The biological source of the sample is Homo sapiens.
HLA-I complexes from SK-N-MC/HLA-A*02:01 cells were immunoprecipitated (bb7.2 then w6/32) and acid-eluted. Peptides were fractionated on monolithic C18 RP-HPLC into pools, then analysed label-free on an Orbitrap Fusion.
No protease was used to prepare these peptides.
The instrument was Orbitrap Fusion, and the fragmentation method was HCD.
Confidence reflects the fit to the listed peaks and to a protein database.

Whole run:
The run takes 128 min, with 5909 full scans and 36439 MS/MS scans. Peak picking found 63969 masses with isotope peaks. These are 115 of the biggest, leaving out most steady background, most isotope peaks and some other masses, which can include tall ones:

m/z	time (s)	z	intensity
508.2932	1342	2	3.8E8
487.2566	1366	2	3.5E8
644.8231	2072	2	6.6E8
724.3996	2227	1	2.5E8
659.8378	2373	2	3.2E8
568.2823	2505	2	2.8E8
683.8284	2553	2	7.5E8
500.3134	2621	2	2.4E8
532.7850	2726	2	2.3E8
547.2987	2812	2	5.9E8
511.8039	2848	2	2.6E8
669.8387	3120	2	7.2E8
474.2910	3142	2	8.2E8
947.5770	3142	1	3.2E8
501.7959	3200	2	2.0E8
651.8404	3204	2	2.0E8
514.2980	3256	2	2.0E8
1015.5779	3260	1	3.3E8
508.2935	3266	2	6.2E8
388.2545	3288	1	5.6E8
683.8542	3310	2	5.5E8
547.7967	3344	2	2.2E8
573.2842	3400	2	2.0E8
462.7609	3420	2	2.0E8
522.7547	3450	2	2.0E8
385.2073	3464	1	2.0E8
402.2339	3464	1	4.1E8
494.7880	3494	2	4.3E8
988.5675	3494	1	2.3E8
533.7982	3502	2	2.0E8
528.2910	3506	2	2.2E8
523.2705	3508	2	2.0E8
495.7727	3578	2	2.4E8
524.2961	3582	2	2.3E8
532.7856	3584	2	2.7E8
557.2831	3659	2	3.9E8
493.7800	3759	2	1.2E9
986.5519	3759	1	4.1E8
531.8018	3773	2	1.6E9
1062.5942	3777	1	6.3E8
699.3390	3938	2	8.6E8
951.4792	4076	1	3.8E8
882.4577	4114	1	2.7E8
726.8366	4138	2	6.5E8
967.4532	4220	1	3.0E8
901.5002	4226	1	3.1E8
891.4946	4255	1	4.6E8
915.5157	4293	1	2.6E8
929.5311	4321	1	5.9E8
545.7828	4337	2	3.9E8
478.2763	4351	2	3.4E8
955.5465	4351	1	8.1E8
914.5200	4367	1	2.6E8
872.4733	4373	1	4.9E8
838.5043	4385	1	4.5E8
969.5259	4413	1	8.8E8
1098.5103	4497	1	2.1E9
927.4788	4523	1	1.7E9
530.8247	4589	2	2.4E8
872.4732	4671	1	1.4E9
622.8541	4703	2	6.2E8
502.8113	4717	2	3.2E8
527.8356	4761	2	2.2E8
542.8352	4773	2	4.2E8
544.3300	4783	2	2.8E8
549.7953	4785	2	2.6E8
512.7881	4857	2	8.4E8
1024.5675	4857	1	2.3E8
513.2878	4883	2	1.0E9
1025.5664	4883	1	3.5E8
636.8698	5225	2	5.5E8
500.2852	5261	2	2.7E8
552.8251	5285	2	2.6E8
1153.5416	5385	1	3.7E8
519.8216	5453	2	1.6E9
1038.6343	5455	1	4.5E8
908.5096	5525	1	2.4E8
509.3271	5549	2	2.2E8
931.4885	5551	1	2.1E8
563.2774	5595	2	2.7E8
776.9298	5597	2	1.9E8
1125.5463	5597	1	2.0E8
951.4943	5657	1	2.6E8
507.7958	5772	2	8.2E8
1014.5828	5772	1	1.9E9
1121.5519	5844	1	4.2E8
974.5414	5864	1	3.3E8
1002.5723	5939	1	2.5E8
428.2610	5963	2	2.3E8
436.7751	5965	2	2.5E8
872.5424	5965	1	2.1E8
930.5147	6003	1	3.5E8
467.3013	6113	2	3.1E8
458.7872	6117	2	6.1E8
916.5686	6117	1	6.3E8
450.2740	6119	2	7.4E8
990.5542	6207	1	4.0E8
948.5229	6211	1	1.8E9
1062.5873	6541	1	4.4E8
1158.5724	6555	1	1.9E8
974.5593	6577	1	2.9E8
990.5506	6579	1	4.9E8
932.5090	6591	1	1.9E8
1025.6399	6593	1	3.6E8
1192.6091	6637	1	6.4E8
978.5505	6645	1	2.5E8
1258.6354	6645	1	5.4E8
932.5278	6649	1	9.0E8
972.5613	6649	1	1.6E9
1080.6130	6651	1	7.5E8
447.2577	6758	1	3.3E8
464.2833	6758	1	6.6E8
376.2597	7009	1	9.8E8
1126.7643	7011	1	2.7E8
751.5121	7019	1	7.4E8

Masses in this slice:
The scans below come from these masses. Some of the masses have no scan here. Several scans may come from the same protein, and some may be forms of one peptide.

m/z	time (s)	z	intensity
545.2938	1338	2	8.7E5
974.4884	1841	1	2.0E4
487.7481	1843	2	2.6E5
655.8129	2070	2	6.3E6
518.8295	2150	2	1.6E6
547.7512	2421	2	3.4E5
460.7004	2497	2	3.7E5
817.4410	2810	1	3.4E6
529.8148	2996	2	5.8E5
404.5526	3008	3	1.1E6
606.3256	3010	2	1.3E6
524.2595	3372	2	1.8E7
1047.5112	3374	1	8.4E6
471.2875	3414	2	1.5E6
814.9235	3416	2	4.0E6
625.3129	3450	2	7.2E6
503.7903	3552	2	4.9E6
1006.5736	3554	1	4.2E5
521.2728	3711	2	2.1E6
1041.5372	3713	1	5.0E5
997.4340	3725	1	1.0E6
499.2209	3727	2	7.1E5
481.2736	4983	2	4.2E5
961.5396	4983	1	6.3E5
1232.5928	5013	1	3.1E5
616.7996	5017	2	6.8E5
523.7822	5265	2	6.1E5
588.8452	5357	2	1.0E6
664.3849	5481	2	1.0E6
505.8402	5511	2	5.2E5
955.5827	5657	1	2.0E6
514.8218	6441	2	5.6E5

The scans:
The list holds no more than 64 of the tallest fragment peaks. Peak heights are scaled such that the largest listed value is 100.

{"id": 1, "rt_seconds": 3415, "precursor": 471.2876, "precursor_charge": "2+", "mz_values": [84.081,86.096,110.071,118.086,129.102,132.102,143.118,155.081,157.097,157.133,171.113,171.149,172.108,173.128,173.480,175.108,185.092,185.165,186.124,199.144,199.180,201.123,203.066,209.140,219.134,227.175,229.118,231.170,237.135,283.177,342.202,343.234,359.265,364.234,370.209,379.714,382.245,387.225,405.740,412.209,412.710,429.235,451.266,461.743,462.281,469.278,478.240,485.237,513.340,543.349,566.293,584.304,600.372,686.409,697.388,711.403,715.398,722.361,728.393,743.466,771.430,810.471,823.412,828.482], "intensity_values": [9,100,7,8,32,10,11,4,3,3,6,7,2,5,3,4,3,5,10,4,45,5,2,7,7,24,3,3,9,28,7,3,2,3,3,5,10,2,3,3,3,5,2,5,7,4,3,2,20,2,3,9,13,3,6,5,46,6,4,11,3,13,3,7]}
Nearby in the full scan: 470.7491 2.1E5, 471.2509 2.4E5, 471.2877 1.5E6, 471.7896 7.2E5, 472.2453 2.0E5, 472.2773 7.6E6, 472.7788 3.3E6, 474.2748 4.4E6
Plausible peptides:
  LLDSPGKVL: high
Source protein: Bifunctional phosphoribosylaminoimidazole carboxylase/phosphoribosylaminoimidazole succinocarboxamide synthetase (PAICS, P22234)
Matched peaks:
y1	132.102
y2	231.170
y3	359.265
y5	513.340
y6	600.372
y7	715.398
y8	828.482
b2	227.175
b3	342.202
b4	429.235
b7	711.403
b8	810.471
b8++	405.740
y7-H2O	697.388
a2	199.180
p-H2O++	462.281
internal-PG	155.081
internal-SP-CO	157.097
internal-SP	185.092
internal-GK	186.124
internal-LD-CO	201.123
internal-DS	203.066
internal-LD	229.118
internal-PGK	283.177
internal-SPGK	370.209
internal-PGKV	382.245
imm. K-NH3	84.081
imm. L/I	86.096

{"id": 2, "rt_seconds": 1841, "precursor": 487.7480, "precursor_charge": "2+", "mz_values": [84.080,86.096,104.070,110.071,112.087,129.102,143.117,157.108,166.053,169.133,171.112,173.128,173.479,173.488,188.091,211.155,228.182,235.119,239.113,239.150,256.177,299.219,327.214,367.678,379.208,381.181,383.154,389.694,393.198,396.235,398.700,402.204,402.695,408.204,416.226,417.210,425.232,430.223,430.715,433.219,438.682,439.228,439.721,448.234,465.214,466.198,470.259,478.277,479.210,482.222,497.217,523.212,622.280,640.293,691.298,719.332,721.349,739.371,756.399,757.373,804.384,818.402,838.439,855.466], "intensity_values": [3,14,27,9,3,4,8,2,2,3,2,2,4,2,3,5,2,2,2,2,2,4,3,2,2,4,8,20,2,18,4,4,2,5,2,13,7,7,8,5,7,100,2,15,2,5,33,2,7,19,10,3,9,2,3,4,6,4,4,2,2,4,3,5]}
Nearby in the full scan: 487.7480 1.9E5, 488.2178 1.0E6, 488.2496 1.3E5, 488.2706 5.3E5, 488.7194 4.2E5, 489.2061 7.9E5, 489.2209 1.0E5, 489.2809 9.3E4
Plausible peptides:
  GLLGHPPHM(+15.99): fairly high
Source protein: Inositol 1,4,5-trisphosphate-gated calcium channel ITPR1 (ITPR1, Q14643)
Matched peaks:
y1	166.053
y4	497.217
y6	691.298
y7	804.384
y7++	402.695
b2	171.112
b5	478.277
y2-CH4SO	239.113
y4-CH4SO	433.219
y4-H2O	479.210
a2	143.117
imm. L/I	86.096
imm. H	110.071

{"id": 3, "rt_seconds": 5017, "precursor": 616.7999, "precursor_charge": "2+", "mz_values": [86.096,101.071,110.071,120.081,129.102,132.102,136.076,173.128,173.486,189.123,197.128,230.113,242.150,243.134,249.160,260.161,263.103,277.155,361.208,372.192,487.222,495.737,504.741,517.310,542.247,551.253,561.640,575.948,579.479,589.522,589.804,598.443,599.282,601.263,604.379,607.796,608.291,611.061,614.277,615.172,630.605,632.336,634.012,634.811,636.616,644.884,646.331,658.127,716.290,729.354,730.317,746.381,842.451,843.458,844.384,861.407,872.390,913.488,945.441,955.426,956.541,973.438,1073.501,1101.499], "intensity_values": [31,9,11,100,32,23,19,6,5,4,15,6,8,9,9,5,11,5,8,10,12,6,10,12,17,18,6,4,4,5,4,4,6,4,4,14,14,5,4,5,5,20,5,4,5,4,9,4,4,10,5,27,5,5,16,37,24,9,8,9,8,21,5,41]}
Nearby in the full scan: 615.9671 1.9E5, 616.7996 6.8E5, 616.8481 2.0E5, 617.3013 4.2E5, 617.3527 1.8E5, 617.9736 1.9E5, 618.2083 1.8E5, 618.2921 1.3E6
Plausible peptides:
  (-17.03)-QLFDNDRTQL: high
Source protein: Nuclear transport factor 2 (NUTF2, P61970)
Matched peaks:
y1	132.102
y2	260.161
y3	361.208
y4	517.310
y5	632.336
y6	746.381
y7	861.407
y8++	504.741
b3	372.192
b4	487.222
b5	601.263
b6	716.290
b7	872.390
b8	973.438
b9	1101.499
b9++	551.253
y2-H2O	242.150
y2-NH3	243.134
y6-NH3	729.354
y7-NH3	844.384
y8-H2O++	495.737
b8-H2O	955.426
b9-H2O++	542.247
a2	197.128
a8	945.441
a9	1073.501
p-H2O++	607.796
p-NH3++	608.291
internal-TQ	230.113
internal-FD	263.103
imm. L/I	86.096
imm. Q	101.071
imm. F	120.081

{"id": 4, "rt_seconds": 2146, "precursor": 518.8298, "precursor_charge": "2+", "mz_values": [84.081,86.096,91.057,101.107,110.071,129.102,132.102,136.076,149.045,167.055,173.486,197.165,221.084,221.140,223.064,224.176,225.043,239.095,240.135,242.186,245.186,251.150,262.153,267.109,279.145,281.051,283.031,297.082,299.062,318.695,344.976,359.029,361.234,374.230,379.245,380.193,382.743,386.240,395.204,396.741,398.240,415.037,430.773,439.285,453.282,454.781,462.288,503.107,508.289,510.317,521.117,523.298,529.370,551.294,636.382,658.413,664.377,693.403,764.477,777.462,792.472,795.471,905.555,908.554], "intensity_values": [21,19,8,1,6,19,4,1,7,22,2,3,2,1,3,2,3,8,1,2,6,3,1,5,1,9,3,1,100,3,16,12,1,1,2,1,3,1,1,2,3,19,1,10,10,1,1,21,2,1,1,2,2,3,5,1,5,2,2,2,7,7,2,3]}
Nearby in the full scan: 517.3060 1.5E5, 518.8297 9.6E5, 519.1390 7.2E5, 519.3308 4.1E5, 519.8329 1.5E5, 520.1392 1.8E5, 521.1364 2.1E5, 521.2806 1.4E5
Plausible peptides:
  KLHEKGVLL: high
Source protein: Ras GTPase-activating-like protein IQGAP2 (IQGAP2, Q13576)
Matched peaks:
y1	132.102
y2	245.186
y5	529.370
y6	658.413
y7	795.471
y7++	398.240
y8	908.554
y8++	454.781
b2	242.186
b3	379.245
b4	508.289
b5	636.382
b5++	318.695
b6	693.403
b7	792.472
b7++	396.741
b8	905.555
b8++	453.282
y7-H2O	777.462
b2-H2O	224.176
b3-H2O	361.234
a1	101.107
a7	764.477
p-NH3++	510.317
internal-LHE	380.193
internal-HEK	395.204
imm. K-NH3	84.081
imm. L/I	86.096
imm. H	110.071

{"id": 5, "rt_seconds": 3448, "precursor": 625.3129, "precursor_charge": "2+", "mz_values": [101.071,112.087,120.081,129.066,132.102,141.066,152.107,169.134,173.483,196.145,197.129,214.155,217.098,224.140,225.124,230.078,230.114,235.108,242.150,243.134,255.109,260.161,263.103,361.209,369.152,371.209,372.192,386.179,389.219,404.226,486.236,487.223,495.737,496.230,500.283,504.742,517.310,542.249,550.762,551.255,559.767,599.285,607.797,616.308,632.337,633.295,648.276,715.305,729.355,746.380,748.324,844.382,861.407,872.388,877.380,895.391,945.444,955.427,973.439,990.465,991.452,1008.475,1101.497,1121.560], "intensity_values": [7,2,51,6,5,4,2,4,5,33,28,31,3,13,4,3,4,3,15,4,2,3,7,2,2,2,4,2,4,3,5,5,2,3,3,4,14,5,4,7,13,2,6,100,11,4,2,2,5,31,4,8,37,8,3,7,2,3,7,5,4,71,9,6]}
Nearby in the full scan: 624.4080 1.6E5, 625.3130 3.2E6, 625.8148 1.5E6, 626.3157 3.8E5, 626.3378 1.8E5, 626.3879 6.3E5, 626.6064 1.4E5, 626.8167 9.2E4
Relative to scan 3, this peptide measures about 17.03 Da heavier. Shared peaks include that scan's y1, y2, y3, y4, y5, y6, y7 and y8++. Shifted by that mass, divided by the ion's charge: that scan's b3 to 389.219, b8 to 990.465, b9++ to 559.767.
Plausible peptides:
  QLFDNDRTQL: high
Source protein: Nuclear transport factor 2 (NUTF2, P61970)
Matched peaks:
y1	132.102
y2	260.161
y3	361.209
y4	517.310
y5	632.337
y6	746.380
y7	861.407
y8	1008.475
y8++	504.742
y9	1121.560
b2	242.150
b3	389.219
b8	990.465
b8++	495.737
b9++	559.767
y2-NH3	243.134
y4-NH3	500.283
y6-NH3	729.355
y7-NH3	844.382
y8-NH3	991.452
y8-NH3++	496.230
b2-H2O	224.140
b2-NH3	225.124
b3-H2O	371.209
b3-NH3	372.192
b4-H2O	486.236
b4-NH3	487.223
b6-H2O	715.305
b7-NH3	872.388
b8-NH3	973.439
b9-NH3	1101.497
b9-H2O++	550.762
b9-NH3++	551.255
a1	101.071
a2	214.155
p-H2O++	616.308
internal-DN	230.078
internal-TQ	230.114
internal-FD-CO	235.108
internal-FD	263.103
internal-NDR	386.179
imm. R-NH3	112.087
imm. F	120.081

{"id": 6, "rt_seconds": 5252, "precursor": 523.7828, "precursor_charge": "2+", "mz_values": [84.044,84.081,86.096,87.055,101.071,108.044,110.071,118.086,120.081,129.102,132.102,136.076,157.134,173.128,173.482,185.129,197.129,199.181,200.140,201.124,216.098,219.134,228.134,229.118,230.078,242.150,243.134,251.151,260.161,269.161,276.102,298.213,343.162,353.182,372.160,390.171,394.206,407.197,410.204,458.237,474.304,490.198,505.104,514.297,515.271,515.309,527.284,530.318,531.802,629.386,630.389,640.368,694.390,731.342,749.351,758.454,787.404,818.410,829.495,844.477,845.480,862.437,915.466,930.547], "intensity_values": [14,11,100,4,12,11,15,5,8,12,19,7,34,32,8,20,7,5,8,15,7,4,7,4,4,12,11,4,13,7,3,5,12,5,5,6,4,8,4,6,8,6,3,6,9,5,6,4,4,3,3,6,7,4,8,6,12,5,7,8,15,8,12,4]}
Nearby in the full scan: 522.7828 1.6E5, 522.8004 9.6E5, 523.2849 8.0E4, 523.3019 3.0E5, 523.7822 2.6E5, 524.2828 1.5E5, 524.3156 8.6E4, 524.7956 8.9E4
Plausible peptides:
  AIINDLM(+15.99)QL: high
Source protein: Nuclear receptor coactivator 2 (NCOA2, Q15596)
Matched peaks:
y1	132.102
y2	260.161
y3	407.197
y6	749.351
y7	862.437
b2	185.129
b3	298.213
b5	527.284
b6	640.368
b7	787.404
b8	915.466
y2-H2O	242.150
y2-NH3	243.134
y3-NH3	390.171
y6-H2O	731.342
a2	157.134
p-NH3++	515.271
internal-IN-CO	200.140
internal-DL-CO	201.124
internal-IN	228.134
internal-DL	229.118
internal-ND	230.078
internal-M(+15.99)Q	276.102
internal-IND	343.162
internal-NDLM(+15.99)	490.198
imm. Q-NH3	84.044
imm. L/I	86.096
imm. N	87.055
imm. Q	101.071

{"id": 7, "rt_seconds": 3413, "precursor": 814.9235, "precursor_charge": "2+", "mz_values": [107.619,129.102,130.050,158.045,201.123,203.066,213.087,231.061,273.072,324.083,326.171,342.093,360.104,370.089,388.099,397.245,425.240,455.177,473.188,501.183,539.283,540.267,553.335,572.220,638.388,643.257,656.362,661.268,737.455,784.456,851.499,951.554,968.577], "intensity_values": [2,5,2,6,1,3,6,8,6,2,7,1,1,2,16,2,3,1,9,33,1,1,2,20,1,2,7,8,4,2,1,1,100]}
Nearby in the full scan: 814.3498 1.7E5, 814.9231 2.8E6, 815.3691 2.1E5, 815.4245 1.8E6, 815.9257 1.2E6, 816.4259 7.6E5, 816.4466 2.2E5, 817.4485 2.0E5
Plausible peptides: none found

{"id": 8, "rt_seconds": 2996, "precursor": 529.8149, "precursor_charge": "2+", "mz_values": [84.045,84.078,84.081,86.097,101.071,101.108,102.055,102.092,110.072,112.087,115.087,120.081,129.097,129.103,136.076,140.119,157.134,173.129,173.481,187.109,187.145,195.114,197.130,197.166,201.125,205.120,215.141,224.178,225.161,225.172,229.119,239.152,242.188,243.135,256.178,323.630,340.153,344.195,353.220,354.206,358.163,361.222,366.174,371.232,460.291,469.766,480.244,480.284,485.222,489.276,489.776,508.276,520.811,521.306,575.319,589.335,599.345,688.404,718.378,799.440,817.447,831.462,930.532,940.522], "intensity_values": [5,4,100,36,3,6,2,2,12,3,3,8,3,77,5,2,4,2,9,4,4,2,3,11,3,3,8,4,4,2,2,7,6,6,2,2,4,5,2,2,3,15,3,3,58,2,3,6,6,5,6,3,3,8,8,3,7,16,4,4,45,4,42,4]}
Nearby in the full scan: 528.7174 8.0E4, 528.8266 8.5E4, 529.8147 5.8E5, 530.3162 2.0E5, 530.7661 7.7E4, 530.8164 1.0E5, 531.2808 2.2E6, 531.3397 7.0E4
Plausible peptides:
  KLELDVRSV: high
Source protein: Ribosome biogenesis protein SLX9 homolog (SLX9, Q9NSI2)
Matched peaks:
y2	205.120
y3	361.222
y4	460.291
y5	575.319
y6	688.404
y7	817.447
y8	930.532
b2	242.188
b3	371.232
b5	599.345
y2-H2O	187.109
y3-NH3	344.195
y7-H2O	799.440
b2-H2O	224.178
b2-NH3	225.161
b3-H2O	353.220
b3-NH3	354.206
a1	101.108
p-H2O++	520.811
p-NH3++	521.306
internal-LD-CO	201.125
internal-LE-CO	215.141
internal-LD	229.119
internal-LE	243.135
internal-VR	256.178
internal-ELD-H2O	340.153
internal-ELD	358.163
imm. E-H2O	84.045
imm. K-NH3	84.081
imm. L/I	86.097
imm. E	102.055
imm. R-NH3	112.087

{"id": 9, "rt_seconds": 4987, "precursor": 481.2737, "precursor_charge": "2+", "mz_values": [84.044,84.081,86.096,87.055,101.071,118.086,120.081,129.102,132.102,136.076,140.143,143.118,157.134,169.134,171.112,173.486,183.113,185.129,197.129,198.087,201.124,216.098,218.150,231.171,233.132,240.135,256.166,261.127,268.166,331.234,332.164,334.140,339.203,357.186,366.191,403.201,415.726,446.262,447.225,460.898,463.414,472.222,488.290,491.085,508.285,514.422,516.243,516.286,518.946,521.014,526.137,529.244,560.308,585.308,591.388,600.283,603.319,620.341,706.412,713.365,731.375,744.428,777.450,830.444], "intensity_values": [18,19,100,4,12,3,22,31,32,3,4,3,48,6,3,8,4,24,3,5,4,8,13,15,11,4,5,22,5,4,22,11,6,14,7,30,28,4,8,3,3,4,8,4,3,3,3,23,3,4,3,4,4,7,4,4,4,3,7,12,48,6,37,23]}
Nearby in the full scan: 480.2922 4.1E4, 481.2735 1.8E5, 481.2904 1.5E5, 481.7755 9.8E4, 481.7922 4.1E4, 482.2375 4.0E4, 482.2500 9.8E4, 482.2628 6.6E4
Plausible peptides:
  M(+15.99)LAAISQVL: high
Source protein: Focadhesin (FOCAD, Q5VW36)
Matched peaks:
y1	132.102
y2	231.171
y4	446.262
b2	261.127
b3	332.164
b4	403.201
b5	516.286
b6	603.319
b7	731.375
b8	830.444
b2-CH4SO	197.129
b3-CH4SO	268.166
b4-CH4SO	339.203
b6-H2O	585.308
b7-H2O	713.365
a2	233.132
a5	488.290
internal-IS-H2O	183.113
internal-SQ-H2O	198.087
internal-IS	201.124
internal-SQ	216.098
imm. Q-NH3	84.044
imm. L/I	86.096
imm. Q	101.071
Probable second peptide in the scan: LAADFLLKA (2+, m/z 481.29): b2 185.129, y2 218.150, b3 256.166, y3 331.234, y5 591.388, y6 706.412, b7 744.428, y7 777.450

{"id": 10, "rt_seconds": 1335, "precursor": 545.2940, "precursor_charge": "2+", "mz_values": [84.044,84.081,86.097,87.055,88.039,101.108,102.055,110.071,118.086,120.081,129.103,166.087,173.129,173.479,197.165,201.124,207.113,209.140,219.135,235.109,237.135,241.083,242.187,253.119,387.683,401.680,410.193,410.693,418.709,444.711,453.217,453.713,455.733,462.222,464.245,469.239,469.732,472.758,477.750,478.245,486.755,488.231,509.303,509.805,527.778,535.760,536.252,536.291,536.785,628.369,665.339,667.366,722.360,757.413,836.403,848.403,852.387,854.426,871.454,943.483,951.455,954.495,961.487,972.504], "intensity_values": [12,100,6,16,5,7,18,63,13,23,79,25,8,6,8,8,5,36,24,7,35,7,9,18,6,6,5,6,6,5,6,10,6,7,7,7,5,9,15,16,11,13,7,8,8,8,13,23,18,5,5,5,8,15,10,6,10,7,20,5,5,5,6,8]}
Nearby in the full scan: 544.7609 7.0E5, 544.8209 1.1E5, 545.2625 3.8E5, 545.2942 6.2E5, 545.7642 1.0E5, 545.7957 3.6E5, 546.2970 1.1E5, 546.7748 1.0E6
Plausible peptides:
  KLKEEENTV: high
Source protein: Fructosamine-3-kinase (FN3K, Q9H479)
Matched peaks:
y1	118.086
y2	219.135
y4	462.222
y7	848.403
y8	961.487
b2	242.187
b5	628.369
b6	757.413
b7	871.454
b8	972.504
b8++	486.755
y2-H2O	201.124
y8-H2O	943.483
b7-NH3	854.426
b8-H2O	954.495
b8-H2O++	477.750
b8-NH3++	478.245
a1	101.108
p-H2O++	536.291
p-NH3++	536.785
imm. E-H2O	84.044
imm. K-NH3	84.081
imm. L/I	86.097
imm. N	87.055
imm. E	102.055
Probable second peptide in the scan: HVKDANGNSF (2+, m/z 544.76): y1 166.087, b2 237.135, y2 253.119, b6 665.339, b7 722.360, b8 836.403, y8 852.387, y9 951.455

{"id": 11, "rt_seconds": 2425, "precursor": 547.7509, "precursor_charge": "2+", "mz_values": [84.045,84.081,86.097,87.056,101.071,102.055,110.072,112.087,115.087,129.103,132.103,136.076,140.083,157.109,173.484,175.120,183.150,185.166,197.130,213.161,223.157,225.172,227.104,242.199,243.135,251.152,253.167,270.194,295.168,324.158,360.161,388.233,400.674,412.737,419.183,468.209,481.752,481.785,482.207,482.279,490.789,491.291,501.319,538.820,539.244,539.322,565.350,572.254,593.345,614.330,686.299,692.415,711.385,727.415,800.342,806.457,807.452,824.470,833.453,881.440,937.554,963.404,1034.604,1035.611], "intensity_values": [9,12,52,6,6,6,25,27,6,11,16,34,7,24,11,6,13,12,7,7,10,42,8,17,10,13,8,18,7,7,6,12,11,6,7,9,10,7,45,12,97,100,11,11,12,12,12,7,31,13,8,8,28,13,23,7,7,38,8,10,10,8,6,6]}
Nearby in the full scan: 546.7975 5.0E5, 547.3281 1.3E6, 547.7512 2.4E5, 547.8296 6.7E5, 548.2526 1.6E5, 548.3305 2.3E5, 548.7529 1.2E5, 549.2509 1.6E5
Plausible peptides:
  HLSSM(+15.99)NNYL: high
Source protein: Ras GTPase-activating-like protein IQGAP2 (IQGAP2, Q13576)
Matched peaks:
y1	132.103
y2	295.168
b2	251.152
b5	572.254
b6	686.299
b7	800.342
b7++	400.674
b8	963.404
b8++	482.207
a2	223.157
p-NH3++	539.244
imm. L/I	86.097
imm. N	87.056
imm. H	110.072
imm. Y	136.076
Probable second peptide in the scan: RLPPEVNRI (2+, m/z 547.33): b2 270.194, y4 501.319, b5 593.345, b6 692.415, y6 727.415, b7 806.457, y7 824.470, y8 937.554

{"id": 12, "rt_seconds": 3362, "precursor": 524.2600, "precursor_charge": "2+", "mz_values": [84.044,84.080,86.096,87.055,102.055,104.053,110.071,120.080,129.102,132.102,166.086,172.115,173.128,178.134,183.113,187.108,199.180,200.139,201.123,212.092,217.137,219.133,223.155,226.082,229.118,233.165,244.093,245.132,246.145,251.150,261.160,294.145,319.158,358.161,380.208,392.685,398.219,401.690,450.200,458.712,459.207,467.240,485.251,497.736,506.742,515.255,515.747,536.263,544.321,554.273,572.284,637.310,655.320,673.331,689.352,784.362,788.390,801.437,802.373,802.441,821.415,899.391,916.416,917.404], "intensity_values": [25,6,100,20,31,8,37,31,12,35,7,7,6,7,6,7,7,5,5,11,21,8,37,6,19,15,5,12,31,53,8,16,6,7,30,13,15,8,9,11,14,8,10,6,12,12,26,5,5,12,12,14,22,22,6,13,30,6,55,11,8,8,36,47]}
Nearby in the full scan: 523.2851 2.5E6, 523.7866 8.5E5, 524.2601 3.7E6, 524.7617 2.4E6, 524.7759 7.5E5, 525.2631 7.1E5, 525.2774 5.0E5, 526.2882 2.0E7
Plausible peptides:
  HLFSSTENL: high
Source protein: Rab11 family-interacting protein 1 (RAB11FIP1, Q6WKZ4)
Matched peaks:
y1	132.102
y2	246.145
b2	251.150
b3	398.219
b4	485.251
b5	572.284
b6	673.331
b7	802.373
b7++	401.690
b8	916.416
b8++	458.712
y2-NH3	229.118
y3-NH3	358.161
y4-NH3	459.207
b3-H2O	380.208
b4-H2O	467.240
b5-H2O	554.273
b6-H2O	655.320
b7-H2O	784.362
b7-H2O++	392.685
b8-NH3	899.391
b8-NH3++	450.200
a2	223.155
p-H2O++	515.255
p-NH3++	515.747
internal-EN-H2O	226.082
internal-LF-CO	233.165
internal-EN	244.093
internal-LF	261.160
imm. E-H2O	84.044
imm. L/I	86.096
imm. N	87.055
imm. E	102.055
imm. H	110.071
imm. F	120.080

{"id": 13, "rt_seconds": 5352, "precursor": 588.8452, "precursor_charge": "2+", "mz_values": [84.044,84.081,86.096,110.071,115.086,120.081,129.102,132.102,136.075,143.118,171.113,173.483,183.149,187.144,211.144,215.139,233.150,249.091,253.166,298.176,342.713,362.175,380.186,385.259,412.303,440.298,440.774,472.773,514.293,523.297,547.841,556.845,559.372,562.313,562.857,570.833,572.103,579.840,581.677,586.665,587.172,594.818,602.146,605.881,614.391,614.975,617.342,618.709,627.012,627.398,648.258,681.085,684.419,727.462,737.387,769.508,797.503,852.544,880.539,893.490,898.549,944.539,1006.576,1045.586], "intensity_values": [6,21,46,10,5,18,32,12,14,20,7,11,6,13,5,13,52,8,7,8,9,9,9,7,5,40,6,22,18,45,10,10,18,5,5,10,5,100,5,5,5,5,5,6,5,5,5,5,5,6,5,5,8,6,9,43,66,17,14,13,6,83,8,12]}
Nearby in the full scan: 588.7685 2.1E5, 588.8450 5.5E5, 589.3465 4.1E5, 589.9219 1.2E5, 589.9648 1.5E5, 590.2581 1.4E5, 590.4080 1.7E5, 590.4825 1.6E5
Plausible peptides:
  GLIRFPLM(+15.99)TI: high
Source protein: BTB/POZ domain-containing protein 2 (BTBD2, Q9BX70)
Matched peaks:
y1	132.102
y2	233.150
y3	380.186
y6	737.387
y7	893.490
y8	1006.576
b2	171.113
b4	440.298
b6	684.419
b6++	342.713
b7	797.503
b8	944.539
b8++	472.773
b9	1045.586
b9++	523.297
y2-H2O	215.139
y3-H2O	362.175
b8-CH4SO	880.539
b9-H2O++	514.293
a2	143.118
a4	412.303
a7	769.508
p-CH4SO++	556.845
p-H2O++	579.840
internal-PL-CO	183.149
internal-PL	211.144
internal-M(+15.99)T	249.091
imm. L/I	86.096
imm. F	120.081

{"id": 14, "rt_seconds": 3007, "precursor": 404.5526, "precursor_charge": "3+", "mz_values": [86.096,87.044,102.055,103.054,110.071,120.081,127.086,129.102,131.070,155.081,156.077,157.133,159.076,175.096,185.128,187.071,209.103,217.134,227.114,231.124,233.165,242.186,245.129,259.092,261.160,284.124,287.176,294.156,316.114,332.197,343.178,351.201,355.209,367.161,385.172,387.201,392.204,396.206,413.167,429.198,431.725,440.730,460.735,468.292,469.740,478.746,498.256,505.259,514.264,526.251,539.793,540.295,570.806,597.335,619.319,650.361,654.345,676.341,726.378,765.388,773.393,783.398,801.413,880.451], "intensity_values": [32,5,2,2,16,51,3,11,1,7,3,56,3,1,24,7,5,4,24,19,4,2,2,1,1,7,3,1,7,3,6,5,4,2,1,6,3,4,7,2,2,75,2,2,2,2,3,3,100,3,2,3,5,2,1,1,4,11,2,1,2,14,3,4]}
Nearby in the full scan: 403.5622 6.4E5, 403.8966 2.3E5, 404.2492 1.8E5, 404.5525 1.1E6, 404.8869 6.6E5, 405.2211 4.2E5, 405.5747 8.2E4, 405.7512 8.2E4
Plausible peptides:
  ALFPGEELKHA: high
Source protein: Krueppel-like factor 5 (KLF5, Q13887)
Matched peaks:
y2	227.114
y3	355.209
y4	468.292
y5	597.335
y6	726.378
y7	783.398
y7++	392.204
y8	880.451
y8++	440.730
y8+++	294.156
y9++	514.264
y9+++	343.178
y10++	570.806
b2	185.128
b3	332.197
y2-H2O	209.103
y7-H2O	765.388
y8-H2O++	431.725
y9-H2O++	505.259
a2	157.133
internal-PG-CO	127.086
internal-PG	155.081
internal-GE-CO	159.076
internal-GE	187.071
internal-FP-CO	217.134
internal-LF-CO	233.165
internal-LK	242.186
internal-FP	245.129
internal-EE	259.092
internal-LF	261.160
internal-PGE	284.124
internal-GEE	316.114
internal-PGEE	413.167
internal-GEEL	429.198
internal-PGEEL	526.251
internal-PGEELK	654.345
imm. L/I	86.096
imm. E	102.055
imm. H	110.071
imm. F	120.081

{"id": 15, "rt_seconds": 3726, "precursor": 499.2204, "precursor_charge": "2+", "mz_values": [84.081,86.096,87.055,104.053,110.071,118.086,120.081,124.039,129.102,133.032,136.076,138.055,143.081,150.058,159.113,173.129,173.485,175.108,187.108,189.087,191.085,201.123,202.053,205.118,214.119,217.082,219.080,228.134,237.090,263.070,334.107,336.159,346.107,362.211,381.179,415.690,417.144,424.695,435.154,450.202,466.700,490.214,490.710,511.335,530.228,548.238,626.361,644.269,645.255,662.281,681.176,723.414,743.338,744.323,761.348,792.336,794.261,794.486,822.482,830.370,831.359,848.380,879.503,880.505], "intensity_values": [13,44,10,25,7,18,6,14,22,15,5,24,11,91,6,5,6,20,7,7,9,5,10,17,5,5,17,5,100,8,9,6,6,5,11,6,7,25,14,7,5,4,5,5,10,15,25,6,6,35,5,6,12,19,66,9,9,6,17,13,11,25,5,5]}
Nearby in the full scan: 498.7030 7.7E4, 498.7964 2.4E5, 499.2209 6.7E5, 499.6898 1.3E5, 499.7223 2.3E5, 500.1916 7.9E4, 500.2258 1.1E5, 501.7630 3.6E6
Plausible peptides:
  AM(+15.99)DTLNVSM: high
Source protein: Krueppel-like factor 5 (KLF5, Q13887)
Matched peaks:
y1	150.058
y2	237.090
y3	336.159
y4	450.202
b2	219.080
b3	334.107
b4	435.154
b5	548.238
b6	662.281
b7	761.348
b8	848.380
b4-H2O	417.144
b5-H2O	530.228
b6-H2O	644.269
b6-NH3	645.255
b7-H2O	743.338
b7-NH3	744.323
b8-H2O	830.370
b8-NH3	831.359
a2	191.085
p-H2O++	490.214
p-NH3++	490.710
internal-VS-CO	159.113
internal-VS	187.108
internal-DT-CO	189.087
internal-NV	214.119
internal-DT	217.082
internal-LN	228.134
internal-M(+15.99)D	263.070
imm. L/I	86.096
imm. N	87.055
imm. M	104.053
Probable second peptide in the scan: RLLQDPVGV (2+, m/z 498.80): y1 118.086, y2 175.108, b4 511.335, b5 626.361, b6 723.414, b7 822.482, b8 879.503

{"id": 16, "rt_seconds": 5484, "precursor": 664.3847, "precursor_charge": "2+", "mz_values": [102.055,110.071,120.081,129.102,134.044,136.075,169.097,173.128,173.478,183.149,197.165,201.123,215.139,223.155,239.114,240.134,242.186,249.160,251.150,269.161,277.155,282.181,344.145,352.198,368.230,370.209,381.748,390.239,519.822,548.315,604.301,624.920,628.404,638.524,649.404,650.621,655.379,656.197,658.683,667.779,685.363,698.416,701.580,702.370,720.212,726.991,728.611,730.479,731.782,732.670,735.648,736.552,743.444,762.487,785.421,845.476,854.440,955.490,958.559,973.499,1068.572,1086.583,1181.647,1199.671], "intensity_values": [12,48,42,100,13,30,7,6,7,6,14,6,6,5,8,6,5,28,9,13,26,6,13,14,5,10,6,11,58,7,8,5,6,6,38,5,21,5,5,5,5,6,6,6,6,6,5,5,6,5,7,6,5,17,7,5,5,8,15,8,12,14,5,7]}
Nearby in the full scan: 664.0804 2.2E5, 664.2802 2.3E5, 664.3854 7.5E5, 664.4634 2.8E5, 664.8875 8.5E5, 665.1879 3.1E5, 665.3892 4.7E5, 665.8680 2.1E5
Plausible peptides:
  KILDDLFLHTL: high
Source protein: Arginine--tRNA ligase, cytoplasmic (RARS1, P54136)
Matched peaks:
y3	370.209
y6	743.444
y8	973.499
y9	1086.583
y10	1199.671
b2	242.186
b6	698.416
b7	845.476
b8	958.559
b9++	548.315
y2-H2O	215.139
y3-H2O	352.198
y8-H2O	955.490
y9-H2O	1068.572
y10-H2O	1181.647
p-H2O++	655.379
internal-LDD	344.145
imm. H	110.071
imm. F	120.081

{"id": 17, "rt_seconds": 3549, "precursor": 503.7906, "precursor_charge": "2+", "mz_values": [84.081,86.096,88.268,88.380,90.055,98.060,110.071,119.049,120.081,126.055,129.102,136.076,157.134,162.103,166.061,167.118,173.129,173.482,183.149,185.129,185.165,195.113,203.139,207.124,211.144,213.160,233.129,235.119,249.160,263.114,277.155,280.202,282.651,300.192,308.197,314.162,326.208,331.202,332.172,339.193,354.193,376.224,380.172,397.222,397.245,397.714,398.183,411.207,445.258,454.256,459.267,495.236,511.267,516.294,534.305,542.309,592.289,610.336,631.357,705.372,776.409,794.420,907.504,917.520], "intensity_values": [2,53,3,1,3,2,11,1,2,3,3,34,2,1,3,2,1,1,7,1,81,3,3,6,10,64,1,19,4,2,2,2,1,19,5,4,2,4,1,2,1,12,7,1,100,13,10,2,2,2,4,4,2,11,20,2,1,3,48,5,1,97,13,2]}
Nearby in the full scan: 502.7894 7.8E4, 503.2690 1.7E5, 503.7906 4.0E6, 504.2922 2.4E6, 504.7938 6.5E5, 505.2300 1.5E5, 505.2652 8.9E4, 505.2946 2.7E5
Plausible peptides:
  VLYPHPPLA: high
Source protein: Dystrophia myotonica WD repeat-containing protein (DMWD, Q09019)
Matched peaks:
y1	90.055
y2	203.139
y3	300.192
y4	397.245
y5	534.305
y6	631.357
y7	794.420
y7++	397.714
y8	907.504
y8++	454.256
b2	213.160
b3	376.224
b5	610.336
b8	917.520
b8++	459.267
y2-H2O	185.129
a2	185.165
internal-PP-CO	167.118
internal-PL-CO	183.149
internal-PP	195.113
internal-PH-CO	207.124
internal-PL	211.144
internal-PH	235.119
internal-LY-CO	249.160
internal-LY	277.155
internal-PPL	308.197
internal-PHP	332.172
internal-YPH	398.183
internal-HPPL	445.258
internal-YPHP	495.236
internal-LYPH	511.267
internal-PHPPL	542.309
imm. L/I	86.096
imm. H	110.071
imm. Y	136.076

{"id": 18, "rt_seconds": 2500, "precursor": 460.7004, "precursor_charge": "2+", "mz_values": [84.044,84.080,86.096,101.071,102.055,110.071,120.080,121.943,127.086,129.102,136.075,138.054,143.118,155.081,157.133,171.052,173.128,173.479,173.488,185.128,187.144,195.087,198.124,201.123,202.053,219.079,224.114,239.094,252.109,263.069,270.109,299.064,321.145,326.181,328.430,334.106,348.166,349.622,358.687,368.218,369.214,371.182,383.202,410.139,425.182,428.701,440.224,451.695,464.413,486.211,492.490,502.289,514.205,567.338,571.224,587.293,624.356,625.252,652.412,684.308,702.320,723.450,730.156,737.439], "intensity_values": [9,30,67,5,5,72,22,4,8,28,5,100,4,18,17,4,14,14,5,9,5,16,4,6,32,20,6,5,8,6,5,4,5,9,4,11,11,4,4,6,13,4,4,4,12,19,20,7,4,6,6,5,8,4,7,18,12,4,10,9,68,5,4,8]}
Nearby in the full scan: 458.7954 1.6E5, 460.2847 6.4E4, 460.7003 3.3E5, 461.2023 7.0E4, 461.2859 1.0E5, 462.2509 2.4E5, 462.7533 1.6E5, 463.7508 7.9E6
Plausible peptides:
  AM(+15.99)DFGGHGL: high
Source protein: Serine hydrolase-like protein (SERHL, Q9NQF3) (or a close relative)
Matched peaks:
y3	326.181
y4	383.202
y5	440.224
y6	587.293
y7	702.320
y8++	425.182
b2	219.079
b3	334.106
y7-H2O	684.308
b2-CH4SO	155.081
b3-CH4SO	270.109
p-CH4SO++	428.701
p-H2O++	451.695
internal-GGH	252.109
internal-M(+15.99)DF	410.139
imm. L/I	86.096
imm. H	110.071
imm. F	120.080

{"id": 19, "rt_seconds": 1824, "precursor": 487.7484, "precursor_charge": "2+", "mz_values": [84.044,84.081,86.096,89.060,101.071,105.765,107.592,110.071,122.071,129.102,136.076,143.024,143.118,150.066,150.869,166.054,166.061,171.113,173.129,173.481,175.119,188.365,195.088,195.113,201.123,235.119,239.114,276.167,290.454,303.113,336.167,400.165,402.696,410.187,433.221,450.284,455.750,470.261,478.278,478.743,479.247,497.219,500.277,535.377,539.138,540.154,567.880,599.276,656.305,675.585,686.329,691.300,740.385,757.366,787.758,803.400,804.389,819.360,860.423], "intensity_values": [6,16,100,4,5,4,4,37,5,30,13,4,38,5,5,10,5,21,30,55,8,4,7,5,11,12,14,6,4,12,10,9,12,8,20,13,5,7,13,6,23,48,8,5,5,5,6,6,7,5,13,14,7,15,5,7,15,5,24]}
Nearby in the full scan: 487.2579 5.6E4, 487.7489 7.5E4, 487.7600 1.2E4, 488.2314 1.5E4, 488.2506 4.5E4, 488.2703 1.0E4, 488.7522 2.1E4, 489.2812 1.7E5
Same precursor as scan 2 and at about the same time. Shared peaks include that scan's b2, b5, y1, y4, y6, y7 and y7++.
Plausible peptides:
  GLLGHPPHM(+15.99): high
Source protein: Inositol 1,4,5-trisphosphate-gated calcium channel ITPR1 (ITPR1, Q14643)
Matched peaks:
y1	166.054
y2	303.113
y3	400.165
y4	497.219
y6	691.300
y7	804.389
y7++	402.696
b2	171.113
b5	478.278
y2-CH4SO	239.114
y3-CH4SO	336.167
y4-CH4SO	433.221
y7-CH4SO	740.385
a2	143.118
a5	450.284
p-CH4SO++	455.750
p-H2O++	478.743
internal-GH	195.088
internal-PP	195.113
internal-HP	235.119
imm. L/I	86.096
imm. H	110.071

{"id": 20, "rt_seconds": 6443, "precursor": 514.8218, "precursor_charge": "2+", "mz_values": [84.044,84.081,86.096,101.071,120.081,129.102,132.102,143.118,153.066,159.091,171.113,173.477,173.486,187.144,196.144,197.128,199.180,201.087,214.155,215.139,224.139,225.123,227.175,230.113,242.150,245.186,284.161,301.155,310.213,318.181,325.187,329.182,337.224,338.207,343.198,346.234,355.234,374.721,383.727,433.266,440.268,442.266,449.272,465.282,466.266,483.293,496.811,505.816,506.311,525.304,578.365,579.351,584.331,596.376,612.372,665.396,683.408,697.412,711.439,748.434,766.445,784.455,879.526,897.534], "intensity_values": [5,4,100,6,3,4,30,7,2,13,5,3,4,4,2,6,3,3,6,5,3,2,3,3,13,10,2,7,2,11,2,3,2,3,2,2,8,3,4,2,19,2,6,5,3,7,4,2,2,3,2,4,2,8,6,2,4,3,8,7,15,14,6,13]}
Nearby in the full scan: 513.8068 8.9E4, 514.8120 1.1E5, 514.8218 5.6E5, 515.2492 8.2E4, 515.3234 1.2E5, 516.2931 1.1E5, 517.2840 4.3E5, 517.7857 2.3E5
Plausible peptides:
  QLIQLSTLL: high
Source protein: TBC1 domain family member 15 (TBC1D15, Q8TC07)
Matched peaks:
y1	132.102
y2	245.186
y3	346.234
y4	433.266
b2	242.150
b3	355.234
b4	483.293
b5	596.376
b6	683.408
b7	784.455
b8	897.534
y2-H2O	227.175
b2-H2O	224.139
b2-NH3	225.123
b3-H2O	337.224
b3-NH3	338.207
b4-H2O	465.282
b4-NH3	466.266
b5-H2O	578.365
b5-NH3	579.351
b6-H2O	665.396
b7-H2O	766.445
b8-H2O	879.526
a1	101.071
a2	214.155
p-H2O++	505.816
p-NH3++	506.311
internal-TL-CO	187.144
internal-TL-H2O	197.128
internal-TL	215.139
internal-QLS	329.182
internal-IQLS	442.266
imm. Q-NH3	84.044
imm. L/I	86.096

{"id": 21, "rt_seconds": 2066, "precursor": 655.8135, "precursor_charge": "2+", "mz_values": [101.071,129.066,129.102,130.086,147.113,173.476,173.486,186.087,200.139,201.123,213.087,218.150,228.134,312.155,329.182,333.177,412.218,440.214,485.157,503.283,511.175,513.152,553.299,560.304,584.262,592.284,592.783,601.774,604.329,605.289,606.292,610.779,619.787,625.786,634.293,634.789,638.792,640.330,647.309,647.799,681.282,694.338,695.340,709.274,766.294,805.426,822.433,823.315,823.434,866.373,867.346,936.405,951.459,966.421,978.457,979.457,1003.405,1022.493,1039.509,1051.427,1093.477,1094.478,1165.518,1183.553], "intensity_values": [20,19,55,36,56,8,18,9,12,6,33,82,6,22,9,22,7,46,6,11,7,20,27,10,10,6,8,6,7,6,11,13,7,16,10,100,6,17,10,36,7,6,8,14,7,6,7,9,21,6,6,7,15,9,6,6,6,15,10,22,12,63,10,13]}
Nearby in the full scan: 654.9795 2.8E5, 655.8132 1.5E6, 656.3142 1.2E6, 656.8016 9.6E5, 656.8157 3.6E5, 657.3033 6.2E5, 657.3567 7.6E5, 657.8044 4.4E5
Plausible peptides: unassigned

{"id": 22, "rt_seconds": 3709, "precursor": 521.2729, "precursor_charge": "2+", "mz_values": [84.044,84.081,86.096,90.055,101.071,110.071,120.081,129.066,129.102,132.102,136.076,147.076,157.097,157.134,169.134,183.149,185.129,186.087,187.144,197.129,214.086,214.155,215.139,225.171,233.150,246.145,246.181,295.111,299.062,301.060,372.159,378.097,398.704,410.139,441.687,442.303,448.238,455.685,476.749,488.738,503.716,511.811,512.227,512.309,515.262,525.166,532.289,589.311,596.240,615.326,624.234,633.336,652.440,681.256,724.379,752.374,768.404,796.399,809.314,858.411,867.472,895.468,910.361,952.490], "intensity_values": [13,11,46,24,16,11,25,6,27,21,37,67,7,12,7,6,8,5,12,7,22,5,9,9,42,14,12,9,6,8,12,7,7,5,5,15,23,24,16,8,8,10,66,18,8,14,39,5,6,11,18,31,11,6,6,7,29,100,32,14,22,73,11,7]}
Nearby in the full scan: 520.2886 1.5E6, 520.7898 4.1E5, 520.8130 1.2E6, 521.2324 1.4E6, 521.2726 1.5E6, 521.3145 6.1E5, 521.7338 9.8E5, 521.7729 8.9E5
Plausible peptides:
  RIFDTYVGA: high
Source protein: ELMO domain-containing protein 2 (ELMOD2, Q8IZ81)
Matched peaks:
y1	90.055
y2	147.076
y3	246.145
b4	532.289
b5	633.336
b6	796.399
b6++	398.704
b7	895.468
b7++	448.238
b8	952.490
b8++	476.749
y2-H2O	129.066
b4-NH3	515.262
b5-H2O	615.326
a6	768.404
a7	867.472
internal-VG-CO	129.102
internal-VG	157.097
imm. L/I	86.096
imm. F	120.081
imm. Y	136.076
Probable second peptide in the scan: FM(+15.99)DDVGQTL (2+, m/z 521.23): y1 132.102, y2 233.150, b2 295.111, b3 410.139, b4 525.166, b5 624.234, b6 681.256, b7 809.314, b8 910.361

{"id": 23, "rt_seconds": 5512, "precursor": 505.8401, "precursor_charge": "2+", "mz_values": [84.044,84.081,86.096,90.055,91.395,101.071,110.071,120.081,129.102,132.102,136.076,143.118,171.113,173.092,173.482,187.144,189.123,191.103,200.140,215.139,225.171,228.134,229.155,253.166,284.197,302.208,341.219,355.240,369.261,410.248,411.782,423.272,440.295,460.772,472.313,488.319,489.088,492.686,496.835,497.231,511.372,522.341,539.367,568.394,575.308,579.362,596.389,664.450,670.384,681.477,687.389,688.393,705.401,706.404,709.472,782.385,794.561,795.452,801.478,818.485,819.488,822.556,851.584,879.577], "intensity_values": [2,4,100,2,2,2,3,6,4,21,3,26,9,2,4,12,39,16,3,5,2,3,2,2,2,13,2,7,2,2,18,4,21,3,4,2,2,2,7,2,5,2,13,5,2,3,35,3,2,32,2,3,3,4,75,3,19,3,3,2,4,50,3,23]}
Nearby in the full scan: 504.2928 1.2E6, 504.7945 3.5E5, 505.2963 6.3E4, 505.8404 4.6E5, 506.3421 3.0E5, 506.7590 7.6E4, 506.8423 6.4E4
Plausible peptides:
  RLVAVGLLGI: high
Source protein: Serum paraoxonase/arylesterase 2 (PON2, Q15165)
Matched peaks:
y1	132.102
y2	189.123
y3	302.208
y5	472.313
b3	369.261
b4	440.295
b5	539.367
b6	596.389
b7	709.472
b7++	355.240
b8	822.556
b8++	411.782
b9	879.577
y2-H2O	171.113
y3-H2O	284.197
b2-NH3	253.166
b4-NH3	423.272
b5-NH3	522.341
b6-NH3	579.362
a5	511.372
a6	568.394
a7	681.477
a8	794.561
a9	851.584
p-H2O++	496.835
internal-AVG	228.134
internal-AVGL	341.219
imm. L/I	86.096

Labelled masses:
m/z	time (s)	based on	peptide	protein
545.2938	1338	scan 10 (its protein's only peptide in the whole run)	KLKEEENTV	FN3K (rests on one peptide)
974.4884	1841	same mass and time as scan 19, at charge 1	GLLGHPPHM(+15.99)	ITPR1
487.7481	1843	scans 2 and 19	GLLGHPPHM(+15.99)	ITPR1
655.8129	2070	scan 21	not assigned	-
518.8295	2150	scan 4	KLHEKGVLL	IQGAP2
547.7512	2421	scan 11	HLSSM(+15.99)NNYL	IQGAP2
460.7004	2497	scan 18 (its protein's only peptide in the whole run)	AM(+15.99)DFGGHGL	SERHL (or a close relative) (rests on one peptide)
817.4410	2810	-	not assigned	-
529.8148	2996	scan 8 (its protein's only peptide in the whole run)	KLELDVRSV	SLX9 (rests on one peptide)
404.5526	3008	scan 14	ALFPGEELKHA	KLF5
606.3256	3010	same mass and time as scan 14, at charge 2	ALFPGEELKHA	KLF5
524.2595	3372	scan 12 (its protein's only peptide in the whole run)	HLFSSTENL	RAB11FIP1 (rests on one peptide)
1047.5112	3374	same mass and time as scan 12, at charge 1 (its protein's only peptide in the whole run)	HLFSSTENL	RAB11FIP1 (rests on one peptide)
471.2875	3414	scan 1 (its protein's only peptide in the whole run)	LLDSPGKVL	PAICS (rests on one peptide)
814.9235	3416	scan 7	not assigned	-
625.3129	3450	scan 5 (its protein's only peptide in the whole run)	QLFDNDRTQL	NUTF2 (rests on one peptide)
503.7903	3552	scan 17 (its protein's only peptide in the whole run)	VLYPHPPLA	DMWD (rests on one peptide)
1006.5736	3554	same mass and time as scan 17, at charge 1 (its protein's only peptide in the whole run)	VLYPHPPLA	DMWD (rests on one peptide)
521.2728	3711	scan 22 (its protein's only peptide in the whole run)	RIFDTYVGA	ELMOD2 (rests on one peptide)
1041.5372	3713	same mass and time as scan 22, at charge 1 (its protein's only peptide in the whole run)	RIFDTYVGA	ELMOD2 (rests on one peptide)
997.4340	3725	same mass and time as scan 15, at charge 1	AM(+15.99)DTLNVSM	KLF5
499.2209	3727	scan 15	AM(+15.99)DTLNVSM	KLF5
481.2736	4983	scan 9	M(+15.99)LAAISQVL	FOCAD
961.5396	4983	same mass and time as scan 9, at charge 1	M(+15.99)LAAISQVL	FOCAD
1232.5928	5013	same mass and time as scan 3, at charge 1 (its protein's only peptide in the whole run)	(-17.03)-QLFDNDRTQL	NUTF2 (rests on one peptide)
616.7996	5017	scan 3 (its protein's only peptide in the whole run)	(-17.03)-QLFDNDRTQL	NUTF2 (rests on one peptide)
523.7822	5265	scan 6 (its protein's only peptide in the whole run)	AIINDLM(+15.99)QL	NCOA2 (rests on one peptide)
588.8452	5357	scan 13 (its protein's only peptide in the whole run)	GLIRFPLM(+15.99)TI	BTBD2 (rests on one peptide)
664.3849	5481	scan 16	KILDDLFLHTL	RARS1
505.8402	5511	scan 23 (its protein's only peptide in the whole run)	RLVAVGLLGI	PON2 (rests on one peptide)
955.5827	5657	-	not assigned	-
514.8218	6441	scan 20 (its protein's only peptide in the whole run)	QLIQLSTLL	TBC1D15 (rests on one peptide)

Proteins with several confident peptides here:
- Scans 4 and 11: 2 peptides of Ras GTPase-activating-like protein IQGAP2 (IQGAP2, Q13576). These scans cover residues 1160-1168 and 1485-1493 of its 1575 residues.
- Scans 14 and 15: 2 peptides of Krueppel-like factor 5 (KLF5, Q13887). These scans cover residues 44-54 and 248-256 of its 457 residues.